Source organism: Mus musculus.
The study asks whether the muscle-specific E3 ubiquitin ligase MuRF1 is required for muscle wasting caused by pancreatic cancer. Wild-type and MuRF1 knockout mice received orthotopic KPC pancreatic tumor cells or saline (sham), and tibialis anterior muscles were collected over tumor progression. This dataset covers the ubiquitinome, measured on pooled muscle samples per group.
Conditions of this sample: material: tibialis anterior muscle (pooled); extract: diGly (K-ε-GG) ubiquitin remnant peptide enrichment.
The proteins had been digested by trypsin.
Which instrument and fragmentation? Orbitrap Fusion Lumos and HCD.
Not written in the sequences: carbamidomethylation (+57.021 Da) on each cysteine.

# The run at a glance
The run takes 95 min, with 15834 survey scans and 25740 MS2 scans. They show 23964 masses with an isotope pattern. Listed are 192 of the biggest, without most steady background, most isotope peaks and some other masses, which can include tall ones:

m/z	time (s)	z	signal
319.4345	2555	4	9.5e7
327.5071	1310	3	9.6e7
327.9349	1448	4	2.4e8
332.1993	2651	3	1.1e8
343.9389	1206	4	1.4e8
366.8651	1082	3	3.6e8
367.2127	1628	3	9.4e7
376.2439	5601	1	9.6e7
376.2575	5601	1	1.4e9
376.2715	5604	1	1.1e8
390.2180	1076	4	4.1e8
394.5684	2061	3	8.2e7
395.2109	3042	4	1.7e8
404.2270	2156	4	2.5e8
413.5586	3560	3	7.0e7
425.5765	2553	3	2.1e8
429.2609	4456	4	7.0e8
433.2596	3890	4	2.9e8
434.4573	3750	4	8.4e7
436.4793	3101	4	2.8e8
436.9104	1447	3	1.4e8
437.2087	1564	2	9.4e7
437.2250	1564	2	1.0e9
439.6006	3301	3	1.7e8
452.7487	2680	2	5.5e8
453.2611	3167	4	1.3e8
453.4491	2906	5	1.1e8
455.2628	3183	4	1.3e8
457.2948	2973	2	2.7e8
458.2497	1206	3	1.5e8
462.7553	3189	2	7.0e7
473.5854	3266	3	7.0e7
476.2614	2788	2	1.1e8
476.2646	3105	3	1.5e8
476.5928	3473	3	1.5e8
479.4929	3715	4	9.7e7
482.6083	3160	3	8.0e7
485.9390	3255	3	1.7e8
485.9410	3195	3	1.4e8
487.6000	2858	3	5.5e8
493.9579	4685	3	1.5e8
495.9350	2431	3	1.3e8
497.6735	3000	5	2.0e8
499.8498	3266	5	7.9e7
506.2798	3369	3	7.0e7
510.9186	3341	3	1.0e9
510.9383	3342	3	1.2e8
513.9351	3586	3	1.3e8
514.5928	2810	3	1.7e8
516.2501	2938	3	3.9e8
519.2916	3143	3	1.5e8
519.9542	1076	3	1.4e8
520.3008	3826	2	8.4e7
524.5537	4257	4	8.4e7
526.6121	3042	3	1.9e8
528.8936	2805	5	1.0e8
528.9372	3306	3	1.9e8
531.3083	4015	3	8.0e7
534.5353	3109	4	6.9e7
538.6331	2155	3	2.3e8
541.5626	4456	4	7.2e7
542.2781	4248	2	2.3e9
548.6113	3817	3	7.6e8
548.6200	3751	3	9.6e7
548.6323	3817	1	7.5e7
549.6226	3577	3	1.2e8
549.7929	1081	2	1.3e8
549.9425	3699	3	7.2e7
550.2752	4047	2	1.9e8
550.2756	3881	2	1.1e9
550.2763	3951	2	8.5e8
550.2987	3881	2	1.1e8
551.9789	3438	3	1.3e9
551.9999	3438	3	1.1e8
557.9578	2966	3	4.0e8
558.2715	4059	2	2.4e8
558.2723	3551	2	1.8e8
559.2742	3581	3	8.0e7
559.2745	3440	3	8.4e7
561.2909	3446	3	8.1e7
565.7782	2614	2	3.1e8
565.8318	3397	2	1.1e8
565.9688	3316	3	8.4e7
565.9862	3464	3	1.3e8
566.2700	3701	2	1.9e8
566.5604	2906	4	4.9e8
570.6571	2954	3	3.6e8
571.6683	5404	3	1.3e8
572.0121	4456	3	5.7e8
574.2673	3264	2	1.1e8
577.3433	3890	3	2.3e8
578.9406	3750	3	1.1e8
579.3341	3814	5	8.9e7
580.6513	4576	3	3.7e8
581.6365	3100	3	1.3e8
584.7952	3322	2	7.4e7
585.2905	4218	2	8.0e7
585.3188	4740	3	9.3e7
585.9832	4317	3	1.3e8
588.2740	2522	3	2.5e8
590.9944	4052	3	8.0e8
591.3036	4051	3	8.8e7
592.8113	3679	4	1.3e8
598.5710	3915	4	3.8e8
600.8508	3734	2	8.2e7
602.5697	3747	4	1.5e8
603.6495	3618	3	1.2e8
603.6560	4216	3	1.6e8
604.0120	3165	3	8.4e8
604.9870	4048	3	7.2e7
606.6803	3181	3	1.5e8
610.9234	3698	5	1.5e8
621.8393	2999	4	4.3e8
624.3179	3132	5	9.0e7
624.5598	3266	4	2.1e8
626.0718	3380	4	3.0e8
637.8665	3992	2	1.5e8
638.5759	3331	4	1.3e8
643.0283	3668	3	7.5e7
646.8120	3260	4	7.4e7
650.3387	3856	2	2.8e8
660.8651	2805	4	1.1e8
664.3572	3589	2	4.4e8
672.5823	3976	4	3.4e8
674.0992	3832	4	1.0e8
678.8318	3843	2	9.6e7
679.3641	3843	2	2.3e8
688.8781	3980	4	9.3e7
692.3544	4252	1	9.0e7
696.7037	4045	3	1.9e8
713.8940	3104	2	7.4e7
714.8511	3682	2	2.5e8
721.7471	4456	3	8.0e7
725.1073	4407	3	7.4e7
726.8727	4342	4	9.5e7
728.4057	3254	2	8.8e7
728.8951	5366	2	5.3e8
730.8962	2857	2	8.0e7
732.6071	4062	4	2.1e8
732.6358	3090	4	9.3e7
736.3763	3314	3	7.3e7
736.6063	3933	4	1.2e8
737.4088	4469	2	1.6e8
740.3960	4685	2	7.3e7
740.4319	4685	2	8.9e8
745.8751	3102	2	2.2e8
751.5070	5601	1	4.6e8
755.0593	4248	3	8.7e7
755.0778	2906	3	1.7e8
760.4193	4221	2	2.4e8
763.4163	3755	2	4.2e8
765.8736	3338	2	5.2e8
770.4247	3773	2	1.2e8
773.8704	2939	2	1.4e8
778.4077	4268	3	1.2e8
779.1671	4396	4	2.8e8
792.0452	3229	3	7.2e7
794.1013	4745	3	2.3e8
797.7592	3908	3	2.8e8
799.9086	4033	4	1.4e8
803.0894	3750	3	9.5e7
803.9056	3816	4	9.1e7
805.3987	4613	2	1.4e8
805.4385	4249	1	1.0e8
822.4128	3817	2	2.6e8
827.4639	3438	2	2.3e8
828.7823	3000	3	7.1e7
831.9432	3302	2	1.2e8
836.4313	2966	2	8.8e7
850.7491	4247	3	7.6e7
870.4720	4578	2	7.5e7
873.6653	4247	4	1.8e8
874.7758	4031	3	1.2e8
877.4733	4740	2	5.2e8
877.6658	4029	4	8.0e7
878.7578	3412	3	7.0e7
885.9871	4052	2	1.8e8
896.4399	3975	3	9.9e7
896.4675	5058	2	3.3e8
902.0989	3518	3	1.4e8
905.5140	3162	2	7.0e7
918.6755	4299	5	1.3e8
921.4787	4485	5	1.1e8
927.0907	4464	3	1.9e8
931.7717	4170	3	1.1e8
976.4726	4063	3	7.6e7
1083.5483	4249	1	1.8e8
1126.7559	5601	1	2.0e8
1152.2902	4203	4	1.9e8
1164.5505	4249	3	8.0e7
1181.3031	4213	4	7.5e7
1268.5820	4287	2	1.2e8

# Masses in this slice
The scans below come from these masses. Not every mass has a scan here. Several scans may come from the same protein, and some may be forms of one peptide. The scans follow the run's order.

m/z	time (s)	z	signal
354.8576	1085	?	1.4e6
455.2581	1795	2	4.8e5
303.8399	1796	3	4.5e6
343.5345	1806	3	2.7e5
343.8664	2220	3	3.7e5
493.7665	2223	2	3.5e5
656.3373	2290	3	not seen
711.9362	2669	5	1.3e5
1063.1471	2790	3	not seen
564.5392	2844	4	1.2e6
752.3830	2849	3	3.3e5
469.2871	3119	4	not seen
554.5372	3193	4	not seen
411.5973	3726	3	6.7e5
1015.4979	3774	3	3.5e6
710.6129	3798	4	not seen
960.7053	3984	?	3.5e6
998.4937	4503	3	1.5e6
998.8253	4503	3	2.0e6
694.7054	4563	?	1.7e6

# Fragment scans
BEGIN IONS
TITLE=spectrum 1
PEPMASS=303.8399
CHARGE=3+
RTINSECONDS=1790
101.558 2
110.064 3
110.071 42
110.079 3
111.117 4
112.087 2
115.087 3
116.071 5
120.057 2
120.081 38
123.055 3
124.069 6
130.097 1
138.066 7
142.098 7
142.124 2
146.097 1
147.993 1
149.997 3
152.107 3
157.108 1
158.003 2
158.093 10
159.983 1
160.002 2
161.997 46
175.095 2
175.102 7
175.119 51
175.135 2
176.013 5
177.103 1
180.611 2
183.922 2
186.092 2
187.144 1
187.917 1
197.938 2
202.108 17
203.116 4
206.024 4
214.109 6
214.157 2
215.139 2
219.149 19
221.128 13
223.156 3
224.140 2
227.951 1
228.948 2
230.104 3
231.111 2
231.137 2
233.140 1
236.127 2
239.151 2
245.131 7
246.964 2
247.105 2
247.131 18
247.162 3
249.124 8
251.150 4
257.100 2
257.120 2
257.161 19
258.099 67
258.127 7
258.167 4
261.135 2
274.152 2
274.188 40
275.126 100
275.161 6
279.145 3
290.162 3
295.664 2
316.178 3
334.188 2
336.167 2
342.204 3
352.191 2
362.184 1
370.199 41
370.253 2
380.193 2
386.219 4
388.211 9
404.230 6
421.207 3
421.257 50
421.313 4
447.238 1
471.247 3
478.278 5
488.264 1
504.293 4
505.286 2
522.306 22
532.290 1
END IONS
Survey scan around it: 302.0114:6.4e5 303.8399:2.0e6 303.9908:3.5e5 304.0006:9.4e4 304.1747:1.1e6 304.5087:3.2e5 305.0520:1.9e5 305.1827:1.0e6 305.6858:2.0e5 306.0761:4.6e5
Peptide matches:
  HHITFVR [0.99]
Peak labels: 110.071 = imm(H), 112.087 = imm(R-NH3), 120.081 = imm(F), 138.066 = b2++, 157.108 = y1-H2O, 158.093 = y1-NH3, 175.119 = y1, 187.144 = internal IT-CO, 215.139 = internal IT, 221.128 = internal TF-CO, 223.156 = internal HI-CO, 236.127 = b4-H2O++, 245.131 = b4++, 247.131 = a2, 249.124 = internal TF, 251.150 = internal HI, 257.161 = y2-NH3, 274.188 = y2, 275.126 = b2, 370.199 = b3-H2O, 388.211 = b3, 404.230 = y3-NH3, 421.257 = y3, 471.247 = b4-H2O, 504.293 = y4-H2O, 505.286 = y4-NH3, 522.306 = y4

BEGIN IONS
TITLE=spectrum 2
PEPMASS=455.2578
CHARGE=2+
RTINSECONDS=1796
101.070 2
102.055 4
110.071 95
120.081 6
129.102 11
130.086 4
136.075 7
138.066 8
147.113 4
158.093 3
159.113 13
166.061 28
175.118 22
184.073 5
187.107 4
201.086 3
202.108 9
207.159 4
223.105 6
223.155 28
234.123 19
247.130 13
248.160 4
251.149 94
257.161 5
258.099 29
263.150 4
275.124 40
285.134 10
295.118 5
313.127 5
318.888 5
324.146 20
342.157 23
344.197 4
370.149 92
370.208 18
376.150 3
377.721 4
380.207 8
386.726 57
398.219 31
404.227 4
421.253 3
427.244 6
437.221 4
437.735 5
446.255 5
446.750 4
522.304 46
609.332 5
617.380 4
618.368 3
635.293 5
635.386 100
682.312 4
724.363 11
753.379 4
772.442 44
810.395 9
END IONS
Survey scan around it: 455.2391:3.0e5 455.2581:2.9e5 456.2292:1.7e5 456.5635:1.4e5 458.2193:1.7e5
The same neutral mass as scan 1, in a different charge state and at about the same time. Recurring here: scan 1's b2, y1, y3 and y4.
Peptide matches:
  HHITFVR [0.99]
Peak labels: 110.071 = imm(H), 120.081 = imm(F), 158.093 = y1-NH3, 175.118 = y1, 223.155 = internal HI-CO, 247.130 = a2, 251.149 = internal HI, 257.161 = y2-NH3, 275.124 = b2, 377.721 = y6-H2O++, 386.726 = y6++, 404.227 = y3-NH3, 421.253 = y3, 446.255 = precursor-H2O++, 522.304 = y4, 617.380 = y5-H2O, 635.386 = y5, 772.442 = y6

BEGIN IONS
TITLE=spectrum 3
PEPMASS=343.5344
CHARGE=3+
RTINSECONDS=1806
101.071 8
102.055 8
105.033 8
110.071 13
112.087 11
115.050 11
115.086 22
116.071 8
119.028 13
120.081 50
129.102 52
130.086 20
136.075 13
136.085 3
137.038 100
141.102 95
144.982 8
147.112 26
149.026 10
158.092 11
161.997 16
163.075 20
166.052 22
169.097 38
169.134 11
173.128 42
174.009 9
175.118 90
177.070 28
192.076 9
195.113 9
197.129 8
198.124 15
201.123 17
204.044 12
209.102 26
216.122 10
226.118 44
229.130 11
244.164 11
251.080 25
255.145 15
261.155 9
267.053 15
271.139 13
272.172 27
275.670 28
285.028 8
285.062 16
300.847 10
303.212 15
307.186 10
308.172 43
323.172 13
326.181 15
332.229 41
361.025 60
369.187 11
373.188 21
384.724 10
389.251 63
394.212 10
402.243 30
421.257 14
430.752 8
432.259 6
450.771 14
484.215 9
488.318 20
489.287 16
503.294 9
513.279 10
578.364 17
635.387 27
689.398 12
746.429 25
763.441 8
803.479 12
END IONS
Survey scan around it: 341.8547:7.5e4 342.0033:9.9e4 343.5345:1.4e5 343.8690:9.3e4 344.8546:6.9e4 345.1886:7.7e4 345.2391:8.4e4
Peptide matches:
  APPQFVK[GG]K [0.99]
Peak labels: 101.071 = imm(Q), 120.081 = imm(F), 129.102 = y1-H2O, 130.086 = y1-NH3, 141.102 = a2, 147.112 = y1, 169.097 = b2, 323.172 = internal PPQ, 373.188 = internal PQF, 389.251 = y2, 394.212 = b4, 430.752 = y6++, 488.318 = y3, 635.387 = y4, 763.441 = y5

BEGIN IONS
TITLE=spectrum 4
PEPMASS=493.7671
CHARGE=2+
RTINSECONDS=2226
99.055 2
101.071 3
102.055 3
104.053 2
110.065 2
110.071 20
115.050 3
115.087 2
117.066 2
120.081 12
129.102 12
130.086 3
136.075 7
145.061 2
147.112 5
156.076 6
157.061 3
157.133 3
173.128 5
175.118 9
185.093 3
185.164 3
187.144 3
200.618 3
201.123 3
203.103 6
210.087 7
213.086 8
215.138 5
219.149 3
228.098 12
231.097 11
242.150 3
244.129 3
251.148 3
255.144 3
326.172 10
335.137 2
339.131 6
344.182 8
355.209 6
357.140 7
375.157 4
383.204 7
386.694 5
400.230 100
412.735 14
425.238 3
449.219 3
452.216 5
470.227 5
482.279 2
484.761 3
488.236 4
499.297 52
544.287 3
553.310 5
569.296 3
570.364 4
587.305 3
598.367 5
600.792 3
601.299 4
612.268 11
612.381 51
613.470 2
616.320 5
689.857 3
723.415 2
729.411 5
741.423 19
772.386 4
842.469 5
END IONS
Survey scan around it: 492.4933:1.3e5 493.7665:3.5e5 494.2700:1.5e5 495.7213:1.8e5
Peptide matches:
  GSTELVPGAR [0.99]
Peak labels: 102.055 = imm(E), 117.066 = a2, 145.061 = b2, 175.118 = y1, 203.103 = internal TE-CO, 213.086 = internal TE-H2O, 228.098 = b3-H2O, 231.097 = internal TE, 326.172 = internal TEL-H2O, 344.182 = internal TEL, 357.140 = b4-H2O, 383.204 = y4-NH3, 400.230 = y4, 412.735 = y8-H2O++, 470.227 = b5-H2O, 482.279 = y5-NH3, 484.761 = precursor-H2O++, 488.236 = b5, 499.297 = y5, 569.296 = b6-H2O, 587.305 = b6, 612.381 = y6, 723.415 = y7-H2O, 741.423 = y7, 842.469 = y8

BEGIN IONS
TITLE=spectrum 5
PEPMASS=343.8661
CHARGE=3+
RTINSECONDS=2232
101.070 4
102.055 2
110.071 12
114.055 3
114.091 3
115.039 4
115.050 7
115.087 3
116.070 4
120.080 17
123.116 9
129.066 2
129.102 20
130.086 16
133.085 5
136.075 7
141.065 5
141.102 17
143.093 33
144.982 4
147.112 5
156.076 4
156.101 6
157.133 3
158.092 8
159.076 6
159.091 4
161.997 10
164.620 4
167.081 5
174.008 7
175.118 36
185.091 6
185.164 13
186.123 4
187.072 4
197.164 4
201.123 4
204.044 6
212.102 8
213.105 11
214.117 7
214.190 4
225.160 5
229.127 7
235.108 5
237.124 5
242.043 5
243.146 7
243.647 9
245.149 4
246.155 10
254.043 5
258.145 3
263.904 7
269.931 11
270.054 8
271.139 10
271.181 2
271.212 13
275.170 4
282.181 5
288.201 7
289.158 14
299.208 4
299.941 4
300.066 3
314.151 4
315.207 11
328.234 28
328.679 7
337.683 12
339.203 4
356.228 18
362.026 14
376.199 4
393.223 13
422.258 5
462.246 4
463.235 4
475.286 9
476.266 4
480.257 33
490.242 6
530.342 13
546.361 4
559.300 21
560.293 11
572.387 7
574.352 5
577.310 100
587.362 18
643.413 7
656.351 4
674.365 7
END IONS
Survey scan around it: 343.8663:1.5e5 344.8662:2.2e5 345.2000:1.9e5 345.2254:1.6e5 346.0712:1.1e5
Peptide matches:
  K[GG]LPPSFAR [0.99]
Peak labels: 120.080 = imm(F), 158.092 = y1-NH3, 167.081 = internal PS-H2O, 175.118 = y1, 185.091 = internal PS, 229.127 = y2-NH3, 235.108 = internal SF, 246.155 = y2, 289.158 = y5++, 328.234 = a2, 328.679 = y6-H2O++, 337.683 = y6++, 339.203 = b2-NH3, 356.228 = b2, 376.199 = y3-NH3, 393.223 = y3, 462.246 = y4-H2O, 480.257 = y4, 559.300 = y5-H2O, 577.310 = y5, 656.351 = y6-H2O, 674.365 = y6

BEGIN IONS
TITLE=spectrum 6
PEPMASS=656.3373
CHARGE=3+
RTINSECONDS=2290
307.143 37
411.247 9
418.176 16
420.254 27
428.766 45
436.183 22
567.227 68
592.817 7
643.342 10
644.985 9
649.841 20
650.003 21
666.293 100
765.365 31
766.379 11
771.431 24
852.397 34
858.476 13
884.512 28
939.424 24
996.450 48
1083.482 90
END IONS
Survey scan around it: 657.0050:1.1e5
Peptide matches:
  KLKETNGLSGSSVVMECK [0.99]
Peak labels: 307.143 = y2, 418.176 = y3-H2O, 436.183 = y3, 567.227 = y4, 592.817 = b12-H2O++, 666.293 = y5, 765.365 = y6, 771.431 = b7, 852.397 = y7, 884.512 = b8, 939.424 = y8, 996.450 = y9, 1083.482 = y10

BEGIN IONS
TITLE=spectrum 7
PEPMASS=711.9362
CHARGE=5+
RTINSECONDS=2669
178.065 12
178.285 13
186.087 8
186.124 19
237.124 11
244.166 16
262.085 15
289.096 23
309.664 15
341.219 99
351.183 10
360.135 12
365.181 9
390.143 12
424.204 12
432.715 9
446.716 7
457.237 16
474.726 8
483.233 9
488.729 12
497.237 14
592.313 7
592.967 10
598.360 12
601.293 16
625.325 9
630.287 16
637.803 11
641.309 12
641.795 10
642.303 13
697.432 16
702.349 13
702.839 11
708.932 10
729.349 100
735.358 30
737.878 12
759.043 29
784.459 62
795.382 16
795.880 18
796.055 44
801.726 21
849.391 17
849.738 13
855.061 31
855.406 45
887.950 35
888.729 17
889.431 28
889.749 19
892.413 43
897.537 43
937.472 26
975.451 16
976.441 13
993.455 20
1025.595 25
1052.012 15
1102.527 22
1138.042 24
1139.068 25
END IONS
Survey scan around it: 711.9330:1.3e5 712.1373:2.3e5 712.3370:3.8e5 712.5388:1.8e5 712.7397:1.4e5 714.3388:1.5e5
Peptide matches:
  VGKGDSGQYTCQATNDVGKDMCSAQLSVKEPPK [0.99]
Peak labels: 186.087 = internal GQ, 186.124 = internal GK, 244.166 = y2, 262.085 = internal TC, 289.096 = internal CQ, 341.219 = y3, 360.135 = internal CQA, 365.181 = b8++, 390.143 = internal TCQ, 446.716 = b9++, 457.237 = b5, 488.729 = b10-NH3++, 497.237 = b10++, 598.360 = y5, 601.293 = b7, 625.325 = y17+++, 697.432 = y6, 729.349 = b8, 735.358 = y20+++, 737.878 = y13++, 759.043 = y21+++, 784.459 = y7, 795.382 = y14++, 795.880 = y14++ isotope, 801.726 = y22+++, 855.061 = y23+++, 887.950 = y16++, 892.413 = b9, 897.537 = y8, 937.472 = y17++, 975.451 = b10-H2O, 976.441 = b10-NH3, 993.455 = b10, 1025.595 = y9, 1052.012 = y19++, 1102.527 = y20++, 1138.042 = y21++

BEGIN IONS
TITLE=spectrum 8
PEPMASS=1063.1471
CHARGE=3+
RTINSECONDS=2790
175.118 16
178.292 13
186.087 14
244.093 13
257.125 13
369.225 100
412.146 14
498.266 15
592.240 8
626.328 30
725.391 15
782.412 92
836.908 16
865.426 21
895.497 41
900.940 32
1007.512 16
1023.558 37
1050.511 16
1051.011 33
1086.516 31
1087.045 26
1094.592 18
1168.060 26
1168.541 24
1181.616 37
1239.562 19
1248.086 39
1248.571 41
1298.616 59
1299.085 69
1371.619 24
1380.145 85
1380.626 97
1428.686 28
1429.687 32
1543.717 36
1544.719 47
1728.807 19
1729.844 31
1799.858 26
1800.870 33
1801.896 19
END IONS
Peptide matches: no confident match

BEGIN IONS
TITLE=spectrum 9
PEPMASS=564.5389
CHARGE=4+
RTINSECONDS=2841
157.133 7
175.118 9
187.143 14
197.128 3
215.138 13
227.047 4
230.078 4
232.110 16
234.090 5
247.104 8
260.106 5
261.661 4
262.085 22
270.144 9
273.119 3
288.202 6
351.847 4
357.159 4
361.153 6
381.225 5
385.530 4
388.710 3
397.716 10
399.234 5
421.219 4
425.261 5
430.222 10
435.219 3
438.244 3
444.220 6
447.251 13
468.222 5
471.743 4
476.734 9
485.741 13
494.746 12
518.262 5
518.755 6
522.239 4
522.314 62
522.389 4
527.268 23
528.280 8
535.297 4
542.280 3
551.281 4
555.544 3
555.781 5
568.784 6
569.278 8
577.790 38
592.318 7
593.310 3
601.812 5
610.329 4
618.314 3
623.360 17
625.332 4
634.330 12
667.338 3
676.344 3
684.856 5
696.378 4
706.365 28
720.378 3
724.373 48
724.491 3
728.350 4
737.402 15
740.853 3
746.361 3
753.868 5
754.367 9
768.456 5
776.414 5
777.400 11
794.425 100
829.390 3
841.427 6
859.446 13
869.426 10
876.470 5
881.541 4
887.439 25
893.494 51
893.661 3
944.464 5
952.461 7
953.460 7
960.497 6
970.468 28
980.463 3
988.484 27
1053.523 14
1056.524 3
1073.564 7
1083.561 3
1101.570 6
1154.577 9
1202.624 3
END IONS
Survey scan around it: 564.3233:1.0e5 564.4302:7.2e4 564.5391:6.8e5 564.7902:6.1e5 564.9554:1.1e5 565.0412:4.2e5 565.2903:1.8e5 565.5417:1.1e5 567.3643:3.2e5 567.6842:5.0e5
Peptide matches:
  EIRPGGNYTITCVGNTPHLR [0.99]
Peak labels: 175.118 = y1, 215.138 = a2, 232.110 = internal CV-CO, 234.090 = internal TC-CO, 260.106 = internal CV, 261.661 = y4++, 262.085 = internal TC, 273.119 = internal GNT, 288.202 = y2, 351.847 = y9+++, 361.153 = internal TCV, 381.225 = b3-H2O, 385.530 = y10+++, 388.710 = y7-H2O++, 397.716 = y7++, 399.234 = b3, 425.261 = y3, 435.219 = b8-H2O++, 438.244 = y8-H2O++, 444.220 = b8++, 447.251 = y8++, 485.741 = b9-H2O++, 494.746 = b9++, 518.262 = y9-H2O++, 518.755 = y9-NH3++, 522.314 = y4, 527.268 = y9++, 535.297 = b5-H2O, 542.280 = b10-H2O++, 551.281 = b10++, 568.784 = y10-H2O++, 569.278 = y10-NH3++, 577.790 = y10++, 592.318 = b6-H2O, 593.310 = b6-NH3, 601.812 = b11++, 610.329 = b6, 623.360 = y5, 625.332 = y11-H2O++, 634.330 = y11++, 676.344 = y12-NH3++, 684.856 = y12++, 696.378 = a7, 706.365 = b7-H2O, 720.378 = y6-NH3, 724.373 = b7, 737.402 = y6, 776.414 = y7-H2O, 777.400 = y7-NH3, 794.425 = y7, 859.446 = a8, 869.426 = b8-H2O, 876.470 = y8-NH3, 887.439 = b8, 893.494 = y8, 970.468 = b9-H2O, 988.484 = b9, 1053.523 = y9, 1083.561 = b10-H2O, 1101.570 = b10, 1154.577 = y10, 1202.624 = b11

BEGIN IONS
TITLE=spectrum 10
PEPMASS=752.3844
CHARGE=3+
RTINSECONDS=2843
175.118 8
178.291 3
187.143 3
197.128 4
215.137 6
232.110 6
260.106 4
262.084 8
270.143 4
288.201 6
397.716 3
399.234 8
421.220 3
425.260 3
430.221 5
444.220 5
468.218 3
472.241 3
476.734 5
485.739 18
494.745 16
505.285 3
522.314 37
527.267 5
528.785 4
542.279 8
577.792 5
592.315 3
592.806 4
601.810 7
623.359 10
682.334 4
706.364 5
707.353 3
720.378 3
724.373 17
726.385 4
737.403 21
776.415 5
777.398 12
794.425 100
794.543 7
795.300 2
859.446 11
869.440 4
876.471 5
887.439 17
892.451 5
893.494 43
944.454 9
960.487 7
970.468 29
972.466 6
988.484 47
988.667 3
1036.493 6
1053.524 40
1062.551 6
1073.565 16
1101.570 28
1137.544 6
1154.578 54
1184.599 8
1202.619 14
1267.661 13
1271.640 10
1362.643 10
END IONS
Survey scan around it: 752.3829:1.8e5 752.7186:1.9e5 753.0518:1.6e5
The same neutral mass as scan 9, at another charge and at about the same time. The peaks in common include that scan's y6, y7, y7++, y8, y9, y9++, y10 and y10++.
Peptide matches:
  EIRPGGNYTITCVGNTPHLR [0.99]
Peak labels: 175.118 = y1, 215.137 = a2, 232.110 = internal CV-CO, 260.106 = internal CV, 262.084 = internal TC, 288.201 = y2, 397.716 = y7++, 399.234 = b3, 425.260 = y3, 444.220 = b8++, 485.739 = b9-H2O++, 494.745 = b9++, 505.285 = y4-NH3, 522.314 = y4, 527.267 = y9++, 542.279 = b10-H2O++, 577.792 = y10++, 592.315 = b6-H2O, 592.806 = b11-H2O++, 601.810 = b11++, 623.359 = y5, 706.364 = b7-H2O, 707.353 = b7-NH3, 720.378 = y6-NH3, 724.373 = b7, 737.403 = y6, 776.415 = y7-H2O, 777.398 = y7-NH3, 794.425 = y7, 859.446 = a8, 876.471 = y8-NH3, 887.439 = b8, 893.494 = y8, 960.487 = a9, 970.468 = b9-H2O, 988.484 = b9, 1036.493 = y9-NH3, 1053.524 = y9, 1073.565 = a10, 1101.570 = b10, 1137.544 = y10-NH3, 1154.578 = y10, 1184.599 = b11-H2O, 1202.619 = b11, 1267.661 = y11, 1362.643 = b12

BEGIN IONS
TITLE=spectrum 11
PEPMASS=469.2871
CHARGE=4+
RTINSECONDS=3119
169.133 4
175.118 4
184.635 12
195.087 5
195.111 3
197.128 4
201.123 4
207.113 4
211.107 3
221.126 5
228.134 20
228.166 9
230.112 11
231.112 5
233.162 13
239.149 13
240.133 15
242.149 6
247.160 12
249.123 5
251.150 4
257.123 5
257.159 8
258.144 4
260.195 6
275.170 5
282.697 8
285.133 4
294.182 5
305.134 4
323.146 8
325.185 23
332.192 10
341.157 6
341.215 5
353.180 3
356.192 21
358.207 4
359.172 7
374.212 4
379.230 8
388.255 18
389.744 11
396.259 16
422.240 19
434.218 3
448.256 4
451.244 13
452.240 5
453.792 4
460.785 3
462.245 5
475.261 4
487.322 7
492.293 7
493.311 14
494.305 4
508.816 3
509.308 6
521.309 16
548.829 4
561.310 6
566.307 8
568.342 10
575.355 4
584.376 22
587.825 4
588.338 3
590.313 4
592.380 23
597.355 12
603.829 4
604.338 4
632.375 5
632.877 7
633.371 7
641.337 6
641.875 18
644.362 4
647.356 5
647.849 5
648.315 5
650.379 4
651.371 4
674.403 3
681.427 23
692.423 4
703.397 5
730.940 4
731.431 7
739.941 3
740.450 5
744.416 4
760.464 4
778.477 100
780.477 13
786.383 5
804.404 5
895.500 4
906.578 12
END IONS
Peptide matches:
  VKAPPVFTQKPPPVGALK [0.99]
Peak labels: 169.133 = internal PV-CO, 195.111 = internal PP, 197.128 = internal PV, 221.126 = internal FT-CO, 228.134 = internal VGA, 228.166 = b2, 230.112 = internal TQ, 231.112 = internal FT-H2O, 242.149 = internal GAL, 247.160 = b5++, 249.123 = internal FT, 257.159 = internal QK, 260.195 = y2, 294.182 = internal PPV, 325.185 = internal PVGA, 341.215 = y7++, 358.207 = internal TQK, 379.230 = y11+++, 388.255 = y4, 389.744 = y8++, 396.259 = b4, 422.240 = internal PPVGA, 448.256 = internal PPPVG, 453.792 = y9++, 487.322 = y5, 493.311 = b5, 509.308 = y10-NH3++, 548.829 = b10++, 568.342 = y11++, 575.355 = b6-NH3, 584.376 = y6, 592.380 = b6, 597.355 = b11++, 632.877 = y12-H2O++, 633.371 = y12-NH3++, 641.875 = y12++, 681.427 = y7, 730.940 = y14-H2O++, 731.431 = y14-NH3++, 739.941 = y14++, 740.450 = y14++ isotope, 778.477 = y8, 906.578 = y9

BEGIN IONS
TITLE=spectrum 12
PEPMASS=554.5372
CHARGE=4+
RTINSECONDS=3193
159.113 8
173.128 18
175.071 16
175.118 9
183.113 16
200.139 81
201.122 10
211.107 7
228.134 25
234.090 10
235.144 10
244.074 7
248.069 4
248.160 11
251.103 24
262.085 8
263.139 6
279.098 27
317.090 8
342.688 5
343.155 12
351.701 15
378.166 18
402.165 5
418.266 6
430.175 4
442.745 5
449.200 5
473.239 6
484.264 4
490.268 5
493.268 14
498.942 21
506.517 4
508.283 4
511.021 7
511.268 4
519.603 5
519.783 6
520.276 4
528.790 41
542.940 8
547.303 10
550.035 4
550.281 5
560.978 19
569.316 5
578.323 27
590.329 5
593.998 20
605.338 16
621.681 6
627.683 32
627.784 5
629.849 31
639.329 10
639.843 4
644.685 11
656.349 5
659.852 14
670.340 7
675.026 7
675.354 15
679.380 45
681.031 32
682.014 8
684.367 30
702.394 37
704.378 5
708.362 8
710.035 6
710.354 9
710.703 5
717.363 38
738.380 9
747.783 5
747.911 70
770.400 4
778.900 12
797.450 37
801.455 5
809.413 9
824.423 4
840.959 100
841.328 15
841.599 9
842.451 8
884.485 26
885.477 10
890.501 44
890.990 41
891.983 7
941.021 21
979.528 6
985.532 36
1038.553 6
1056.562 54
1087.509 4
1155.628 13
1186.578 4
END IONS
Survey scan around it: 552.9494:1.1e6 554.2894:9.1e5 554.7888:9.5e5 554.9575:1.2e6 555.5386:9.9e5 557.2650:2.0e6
Peptide matches:
  SSCTVSVHVSDRVVPPSFVR [0.99]
Peak labels: 175.071 = b2, 175.118 = y1, 317.090 = b3-H2O, 342.688 = y6-H2O++, 351.701 = y6++, 490.268 = y4-H2O, 498.942 = y13+++, 508.283 = y4, 511.021 = y18++++, 511.268 = y18++++ isotope, 550.035 = precursor-H2O++++, 550.281 = precursor-NH3++++, 560.978 = y15+++, 593.998 = y16+++, 605.338 = y5, 627.683 = y17+++, 629.849 = y11++, 679.380 = y12++, 681.031 = y18+++, 702.394 = y6, 710.035 = y19+++, 747.911 = y13++, 797.450 = y14++, 801.455 = y7, 840.959 = y15++, 890.501 = y16++, 941.021 = y17++
Likely co-fragmented peptide: NLDYVATSIHEAVTK/3 at m/z 554.29, with 228.134 = b2, 248.160 = y2, 418.266 = y4, 684.367 = y6, 884.485 = y8, 985.532 = y9, 1056.562 = y10, 1155.628 = y11

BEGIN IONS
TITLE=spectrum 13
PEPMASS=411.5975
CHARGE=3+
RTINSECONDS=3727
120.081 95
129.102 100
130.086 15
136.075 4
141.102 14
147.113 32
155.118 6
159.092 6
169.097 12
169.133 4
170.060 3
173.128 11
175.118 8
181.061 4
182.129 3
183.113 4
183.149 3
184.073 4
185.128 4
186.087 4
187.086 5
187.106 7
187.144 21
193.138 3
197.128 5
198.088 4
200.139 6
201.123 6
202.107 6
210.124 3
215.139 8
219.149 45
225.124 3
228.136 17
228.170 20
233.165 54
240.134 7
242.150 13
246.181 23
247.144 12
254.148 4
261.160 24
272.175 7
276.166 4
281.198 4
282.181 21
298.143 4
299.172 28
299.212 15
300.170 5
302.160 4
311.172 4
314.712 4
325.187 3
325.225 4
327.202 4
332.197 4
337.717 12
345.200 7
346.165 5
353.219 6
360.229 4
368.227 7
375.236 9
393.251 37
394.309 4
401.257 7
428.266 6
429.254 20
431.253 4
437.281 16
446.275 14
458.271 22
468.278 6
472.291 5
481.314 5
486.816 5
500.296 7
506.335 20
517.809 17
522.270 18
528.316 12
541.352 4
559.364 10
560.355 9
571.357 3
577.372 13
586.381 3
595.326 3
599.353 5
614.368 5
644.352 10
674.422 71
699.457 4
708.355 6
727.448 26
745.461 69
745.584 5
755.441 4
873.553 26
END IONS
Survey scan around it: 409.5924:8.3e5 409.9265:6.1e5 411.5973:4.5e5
Peptide matches:
  LFVKAPAIFVK [0.99]
Peak labels: 120.081 = imm(F), 129.102 = y1-H2O, 130.086 = y1-NH3, 141.102 = internal AP-CO, 147.113 = y1, 169.097 = internal AP, 185.128 = internal AI, 197.128 = y3++, 200.139 = internal KA, 219.149 = internal FV-CO, 228.170 = y2-H2O, 233.165 = a2, 240.134 = internal APA, 246.181 = y2, 247.144 = internal FV, 261.160 = b2, 282.181 = internal PAI, 332.197 = internal AIF, 337.717 = y6++, 353.219 = internal APAI, 360.229 = b3, 368.227 = internal KAPA, 393.251 = y3, 437.281 = y8++, 446.275 = internal FVKA, 486.816 = y9++, 506.335 = y4, 528.316 = internal PAIFV, 541.352 = b5-H2O, 559.364 = b5, 560.355 = y10++, 577.372 = y5, 674.422 = y6, 699.457 = a7, 727.448 = b7, 745.461 = y7, 873.553 = y8

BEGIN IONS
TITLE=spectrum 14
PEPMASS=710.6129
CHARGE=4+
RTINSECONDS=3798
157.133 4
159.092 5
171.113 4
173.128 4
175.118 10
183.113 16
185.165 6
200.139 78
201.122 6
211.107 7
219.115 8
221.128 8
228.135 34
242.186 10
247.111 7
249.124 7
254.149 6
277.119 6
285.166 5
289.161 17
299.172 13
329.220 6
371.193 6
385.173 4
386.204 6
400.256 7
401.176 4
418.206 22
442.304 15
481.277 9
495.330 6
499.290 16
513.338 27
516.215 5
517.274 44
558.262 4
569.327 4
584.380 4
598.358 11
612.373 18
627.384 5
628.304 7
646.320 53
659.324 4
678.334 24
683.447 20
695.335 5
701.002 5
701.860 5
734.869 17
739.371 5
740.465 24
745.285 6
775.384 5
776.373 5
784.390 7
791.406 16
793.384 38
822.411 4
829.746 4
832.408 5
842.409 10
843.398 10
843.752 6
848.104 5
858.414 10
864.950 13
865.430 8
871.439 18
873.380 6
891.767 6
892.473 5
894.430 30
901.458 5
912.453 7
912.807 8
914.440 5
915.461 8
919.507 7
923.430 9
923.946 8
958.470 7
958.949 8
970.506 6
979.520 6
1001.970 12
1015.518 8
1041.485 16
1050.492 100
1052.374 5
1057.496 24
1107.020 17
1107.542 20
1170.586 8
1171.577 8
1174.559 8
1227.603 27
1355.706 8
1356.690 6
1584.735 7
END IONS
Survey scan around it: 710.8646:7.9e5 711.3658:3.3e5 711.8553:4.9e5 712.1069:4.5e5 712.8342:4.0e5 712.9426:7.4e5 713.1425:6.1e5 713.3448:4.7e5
Peptide matches:
  NLASLKIPSAEMNDKGLYTFEVENR [0.99]
Peak labels: 171.113 = internal GL, 173.128 = internal SL-CO, 175.118 = y1, 183.113 = internal SL-H2O, 200.139 = a2, 201.122 = internal SL, 211.107 = b2-NH3, 221.128 = internal TF-CO, 228.135 = b2, 242.186 = internal LK, 249.124 = internal TF, 277.119 = internal FE, 289.161 = y2, 299.172 = b3, 329.220 = internal SLK, 385.173 = internal PSAE, 386.204 = b4, 400.256 = internal ASLK, 401.176 = y3-NH3, 418.206 = y3, 442.304 = internal SLKI, 481.277 = b5-H2O, 499.290 = b5, 516.215 = internal PSAEM, 517.274 = y4, 627.384 = b6, 628.304 = y5-H2O, 646.320 = y5, 740.465 = b7, 775.384 = y6-H2O, 793.384 = y6, 858.414 = y14++, 871.439 = y23+++, 894.430 = y7, 1001.970 = y17++, 1015.518 = b19-NH3++, 1041.485 = y18-H2O++, 1050.492 = y18++, 1057.496 = y8, 1107.020 = y19++, 1170.586 = y9, 1227.603 = y10, 1355.706 = y11

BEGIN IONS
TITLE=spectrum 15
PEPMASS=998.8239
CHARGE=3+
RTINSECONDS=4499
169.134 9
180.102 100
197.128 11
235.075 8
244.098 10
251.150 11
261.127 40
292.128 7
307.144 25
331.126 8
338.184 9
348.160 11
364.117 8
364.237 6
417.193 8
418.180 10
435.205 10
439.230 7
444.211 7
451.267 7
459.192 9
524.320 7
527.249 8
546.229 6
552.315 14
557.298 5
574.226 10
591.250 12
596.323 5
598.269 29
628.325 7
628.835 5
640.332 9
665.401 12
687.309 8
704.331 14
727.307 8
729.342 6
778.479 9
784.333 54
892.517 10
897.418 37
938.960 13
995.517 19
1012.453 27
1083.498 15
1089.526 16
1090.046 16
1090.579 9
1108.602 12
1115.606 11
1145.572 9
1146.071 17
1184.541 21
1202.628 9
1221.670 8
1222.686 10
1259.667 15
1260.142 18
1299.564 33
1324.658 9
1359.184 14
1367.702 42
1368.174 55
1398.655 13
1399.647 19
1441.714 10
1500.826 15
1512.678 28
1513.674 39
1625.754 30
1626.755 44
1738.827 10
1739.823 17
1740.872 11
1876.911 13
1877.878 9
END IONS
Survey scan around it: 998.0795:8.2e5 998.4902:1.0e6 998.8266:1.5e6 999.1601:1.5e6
Peptide matches:
  IM[Oxidation]SENLLTSIHILN[Deamidated]VDTADIGEYQCK [0.90]
Peak labels: 197.128 = b2-CH4SO, 235.075 = internal M[Oxidation]S, 251.150 = internal IH, 261.127 = b2, 292.128 = internal YQ, 307.144 = y2, 331.126 = internal SEN, 338.184 = internal SIH, 348.160 = b3, 364.117 = internal M[Oxidation]SE, 364.237 = internal IHI, 417.193 = y3-H2O, 418.180 = y3-NH3, 435.205 = y3, 439.230 = internal TSIH, 444.211 = internal SENL, 451.267 = internal SIHI, 459.192 = b4-H2O, 527.249 = b5-CH4SO, 574.226 = b5-NH3, 591.250 = b5, 598.269 = y4, 628.325 = b11++, 640.332 = b6-CH4SO, 687.309 = b6-NH3, 704.331 = b6, 727.307 = y5, 784.333 = y6, 897.418 = y7, 938.960 = y16++, 1012.453 = y8, 1083.498 = y9, 1089.526 = y19++, 1146.071 = y20++, 1184.541 = y10, 1202.628 = y21++, 1299.564 = y11, 1359.184 = y24-NH3++, 1398.655 = y12, 1399.647 = y12 isotope, 1513.674 = y13, 1626.755 = y14, 1739.823 = y15, 1876.911 = y16

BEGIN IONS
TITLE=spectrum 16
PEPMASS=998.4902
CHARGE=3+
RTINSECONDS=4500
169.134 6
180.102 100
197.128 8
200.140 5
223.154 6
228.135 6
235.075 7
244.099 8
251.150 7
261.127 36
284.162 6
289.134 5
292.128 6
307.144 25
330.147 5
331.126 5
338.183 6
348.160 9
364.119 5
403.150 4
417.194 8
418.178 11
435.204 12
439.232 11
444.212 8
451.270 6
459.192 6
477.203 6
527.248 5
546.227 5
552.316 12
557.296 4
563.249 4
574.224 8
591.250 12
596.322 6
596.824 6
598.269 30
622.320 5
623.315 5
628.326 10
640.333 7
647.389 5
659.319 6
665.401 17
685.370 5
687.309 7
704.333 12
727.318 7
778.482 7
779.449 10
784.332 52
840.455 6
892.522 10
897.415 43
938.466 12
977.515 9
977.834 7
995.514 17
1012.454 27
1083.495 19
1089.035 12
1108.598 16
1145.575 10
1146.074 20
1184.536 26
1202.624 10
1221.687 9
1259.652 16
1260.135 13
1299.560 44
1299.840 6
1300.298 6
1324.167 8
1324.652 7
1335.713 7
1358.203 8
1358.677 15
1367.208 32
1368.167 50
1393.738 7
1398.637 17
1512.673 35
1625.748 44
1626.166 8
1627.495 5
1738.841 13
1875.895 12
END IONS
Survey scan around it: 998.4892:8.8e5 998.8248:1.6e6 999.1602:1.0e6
Compared with scan 15, this peptide measures about 1.00 Da lighter. Recurring here: scan 15's y5, y6, y7, y8, y9, y10, y11 and y12. Moved by the same mass, divided by the ion's charge: scan 15's y13 to 1512.673, y14 to 1625.748, y15 to 1738.841, y16 to 1875.895, y16++ to 938.466.
Peptide matches:
  IM[Oxidation]SENLLTSIHILNVDTADIGEYQCK [0.99]
Peak labels: 197.128 = b2-CH4SO, 200.140 = internal NL-CO, 223.154 = internal IH-CO, 228.135 = internal NL, 235.075 = internal M[Oxidation]S, 251.150 = internal IH, 261.127 = b2, 284.162 = b3-CH4SO, 289.134 = y2-H2O, 292.128 = internal YQ, 307.144 = y2, 330.147 = b3-H2O, 331.126 = internal SEN, 338.183 = internal SIH, 348.160 = b3, 364.119 = internal M[Oxidation]SE, 403.150 = internal DTAD, 417.194 = y3-H2O, 418.178 = y3-NH3, 435.204 = y3, 439.232 = internal TSIH, 444.212 = internal SENL, 451.270 = internal SIHI, 459.192 = b4-H2O, 477.203 = b4, 527.248 = b5-CH4SO, 563.249 = a5, 574.224 = b5-NH3, 591.250 = b5, 598.269 = y4, 628.326 = b11++, 640.333 = b6-CH4SO, 687.309 = b6-NH3, 704.333 = b6, 727.318 = y5, 784.332 = y6, 897.415 = y7, 938.466 = y16++, 1012.454 = y8, 1083.495 = y9, 1089.035 = y19++, 1145.575 = y20++, 1146.074 = y20++ isotope, 1184.536 = y10, 1299.560 = y11, 1358.203 = y24-H2O++, 1358.677 = y24-NH3++, 1367.208 = y24++, 1398.637 = y12, 1512.673 = y13, 1625.748 = y14, 1738.841 = y15, 1875.895 = y16

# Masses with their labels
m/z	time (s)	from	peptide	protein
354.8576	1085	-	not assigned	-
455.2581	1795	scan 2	HHITFVR	Ttn
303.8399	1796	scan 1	HHITFVR	Ttn
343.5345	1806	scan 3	APPQFVK[GG]K	Ttn
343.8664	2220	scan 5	K[GG]LPPSFAR	Ttn
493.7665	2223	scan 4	GSTELVPGAR	Ttn
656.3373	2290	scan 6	KLKETNGLSGSSVVMECK	Ttn
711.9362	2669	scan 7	VGKGDSGQYTCQATNDVGKDMCSAQLSVKEPPK	Ttn
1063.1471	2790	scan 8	not assigned	-
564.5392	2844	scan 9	EIRPGGNYTITCVGNTPHLR	Ttn
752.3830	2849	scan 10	EIRPGGNYTITCVGNTPHLR	Ttn
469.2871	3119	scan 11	VKAPPVFTQKPPPVGALK	Ttn
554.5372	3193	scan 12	SSCTVSVHVSDRVVPPSFVR	Ttn
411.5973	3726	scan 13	LFVKAPAIFVK	Ttn
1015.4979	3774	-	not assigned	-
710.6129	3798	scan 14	NLASLKIPSAEMNDKGLYTFEVENR	Ttn
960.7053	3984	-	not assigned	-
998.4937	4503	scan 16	IM[Oxidation]SENLLTSIHILNVDTADIGEYQCK	Ttn
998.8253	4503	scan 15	IM[Oxidation]SENLLTSIHILN[Deamidated]VDTADIGEYQCK	Ttn
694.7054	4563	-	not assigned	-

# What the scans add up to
- Scans 1, 2, 3, 4, 5, 6, 7, 9, 10, 11, 12, 13, 14, 15 and 16: 12 peptides of Titin (Ttn, A2ASS6). These scans cover residues 7198-7217, 7221-7253, 7342-7359, 7579-7610, 7614-7633, 8001-8008, 8335-8360, 8378-8385, 8575-8592, 8699-8708 and 8750-8760 of its 35213 residues.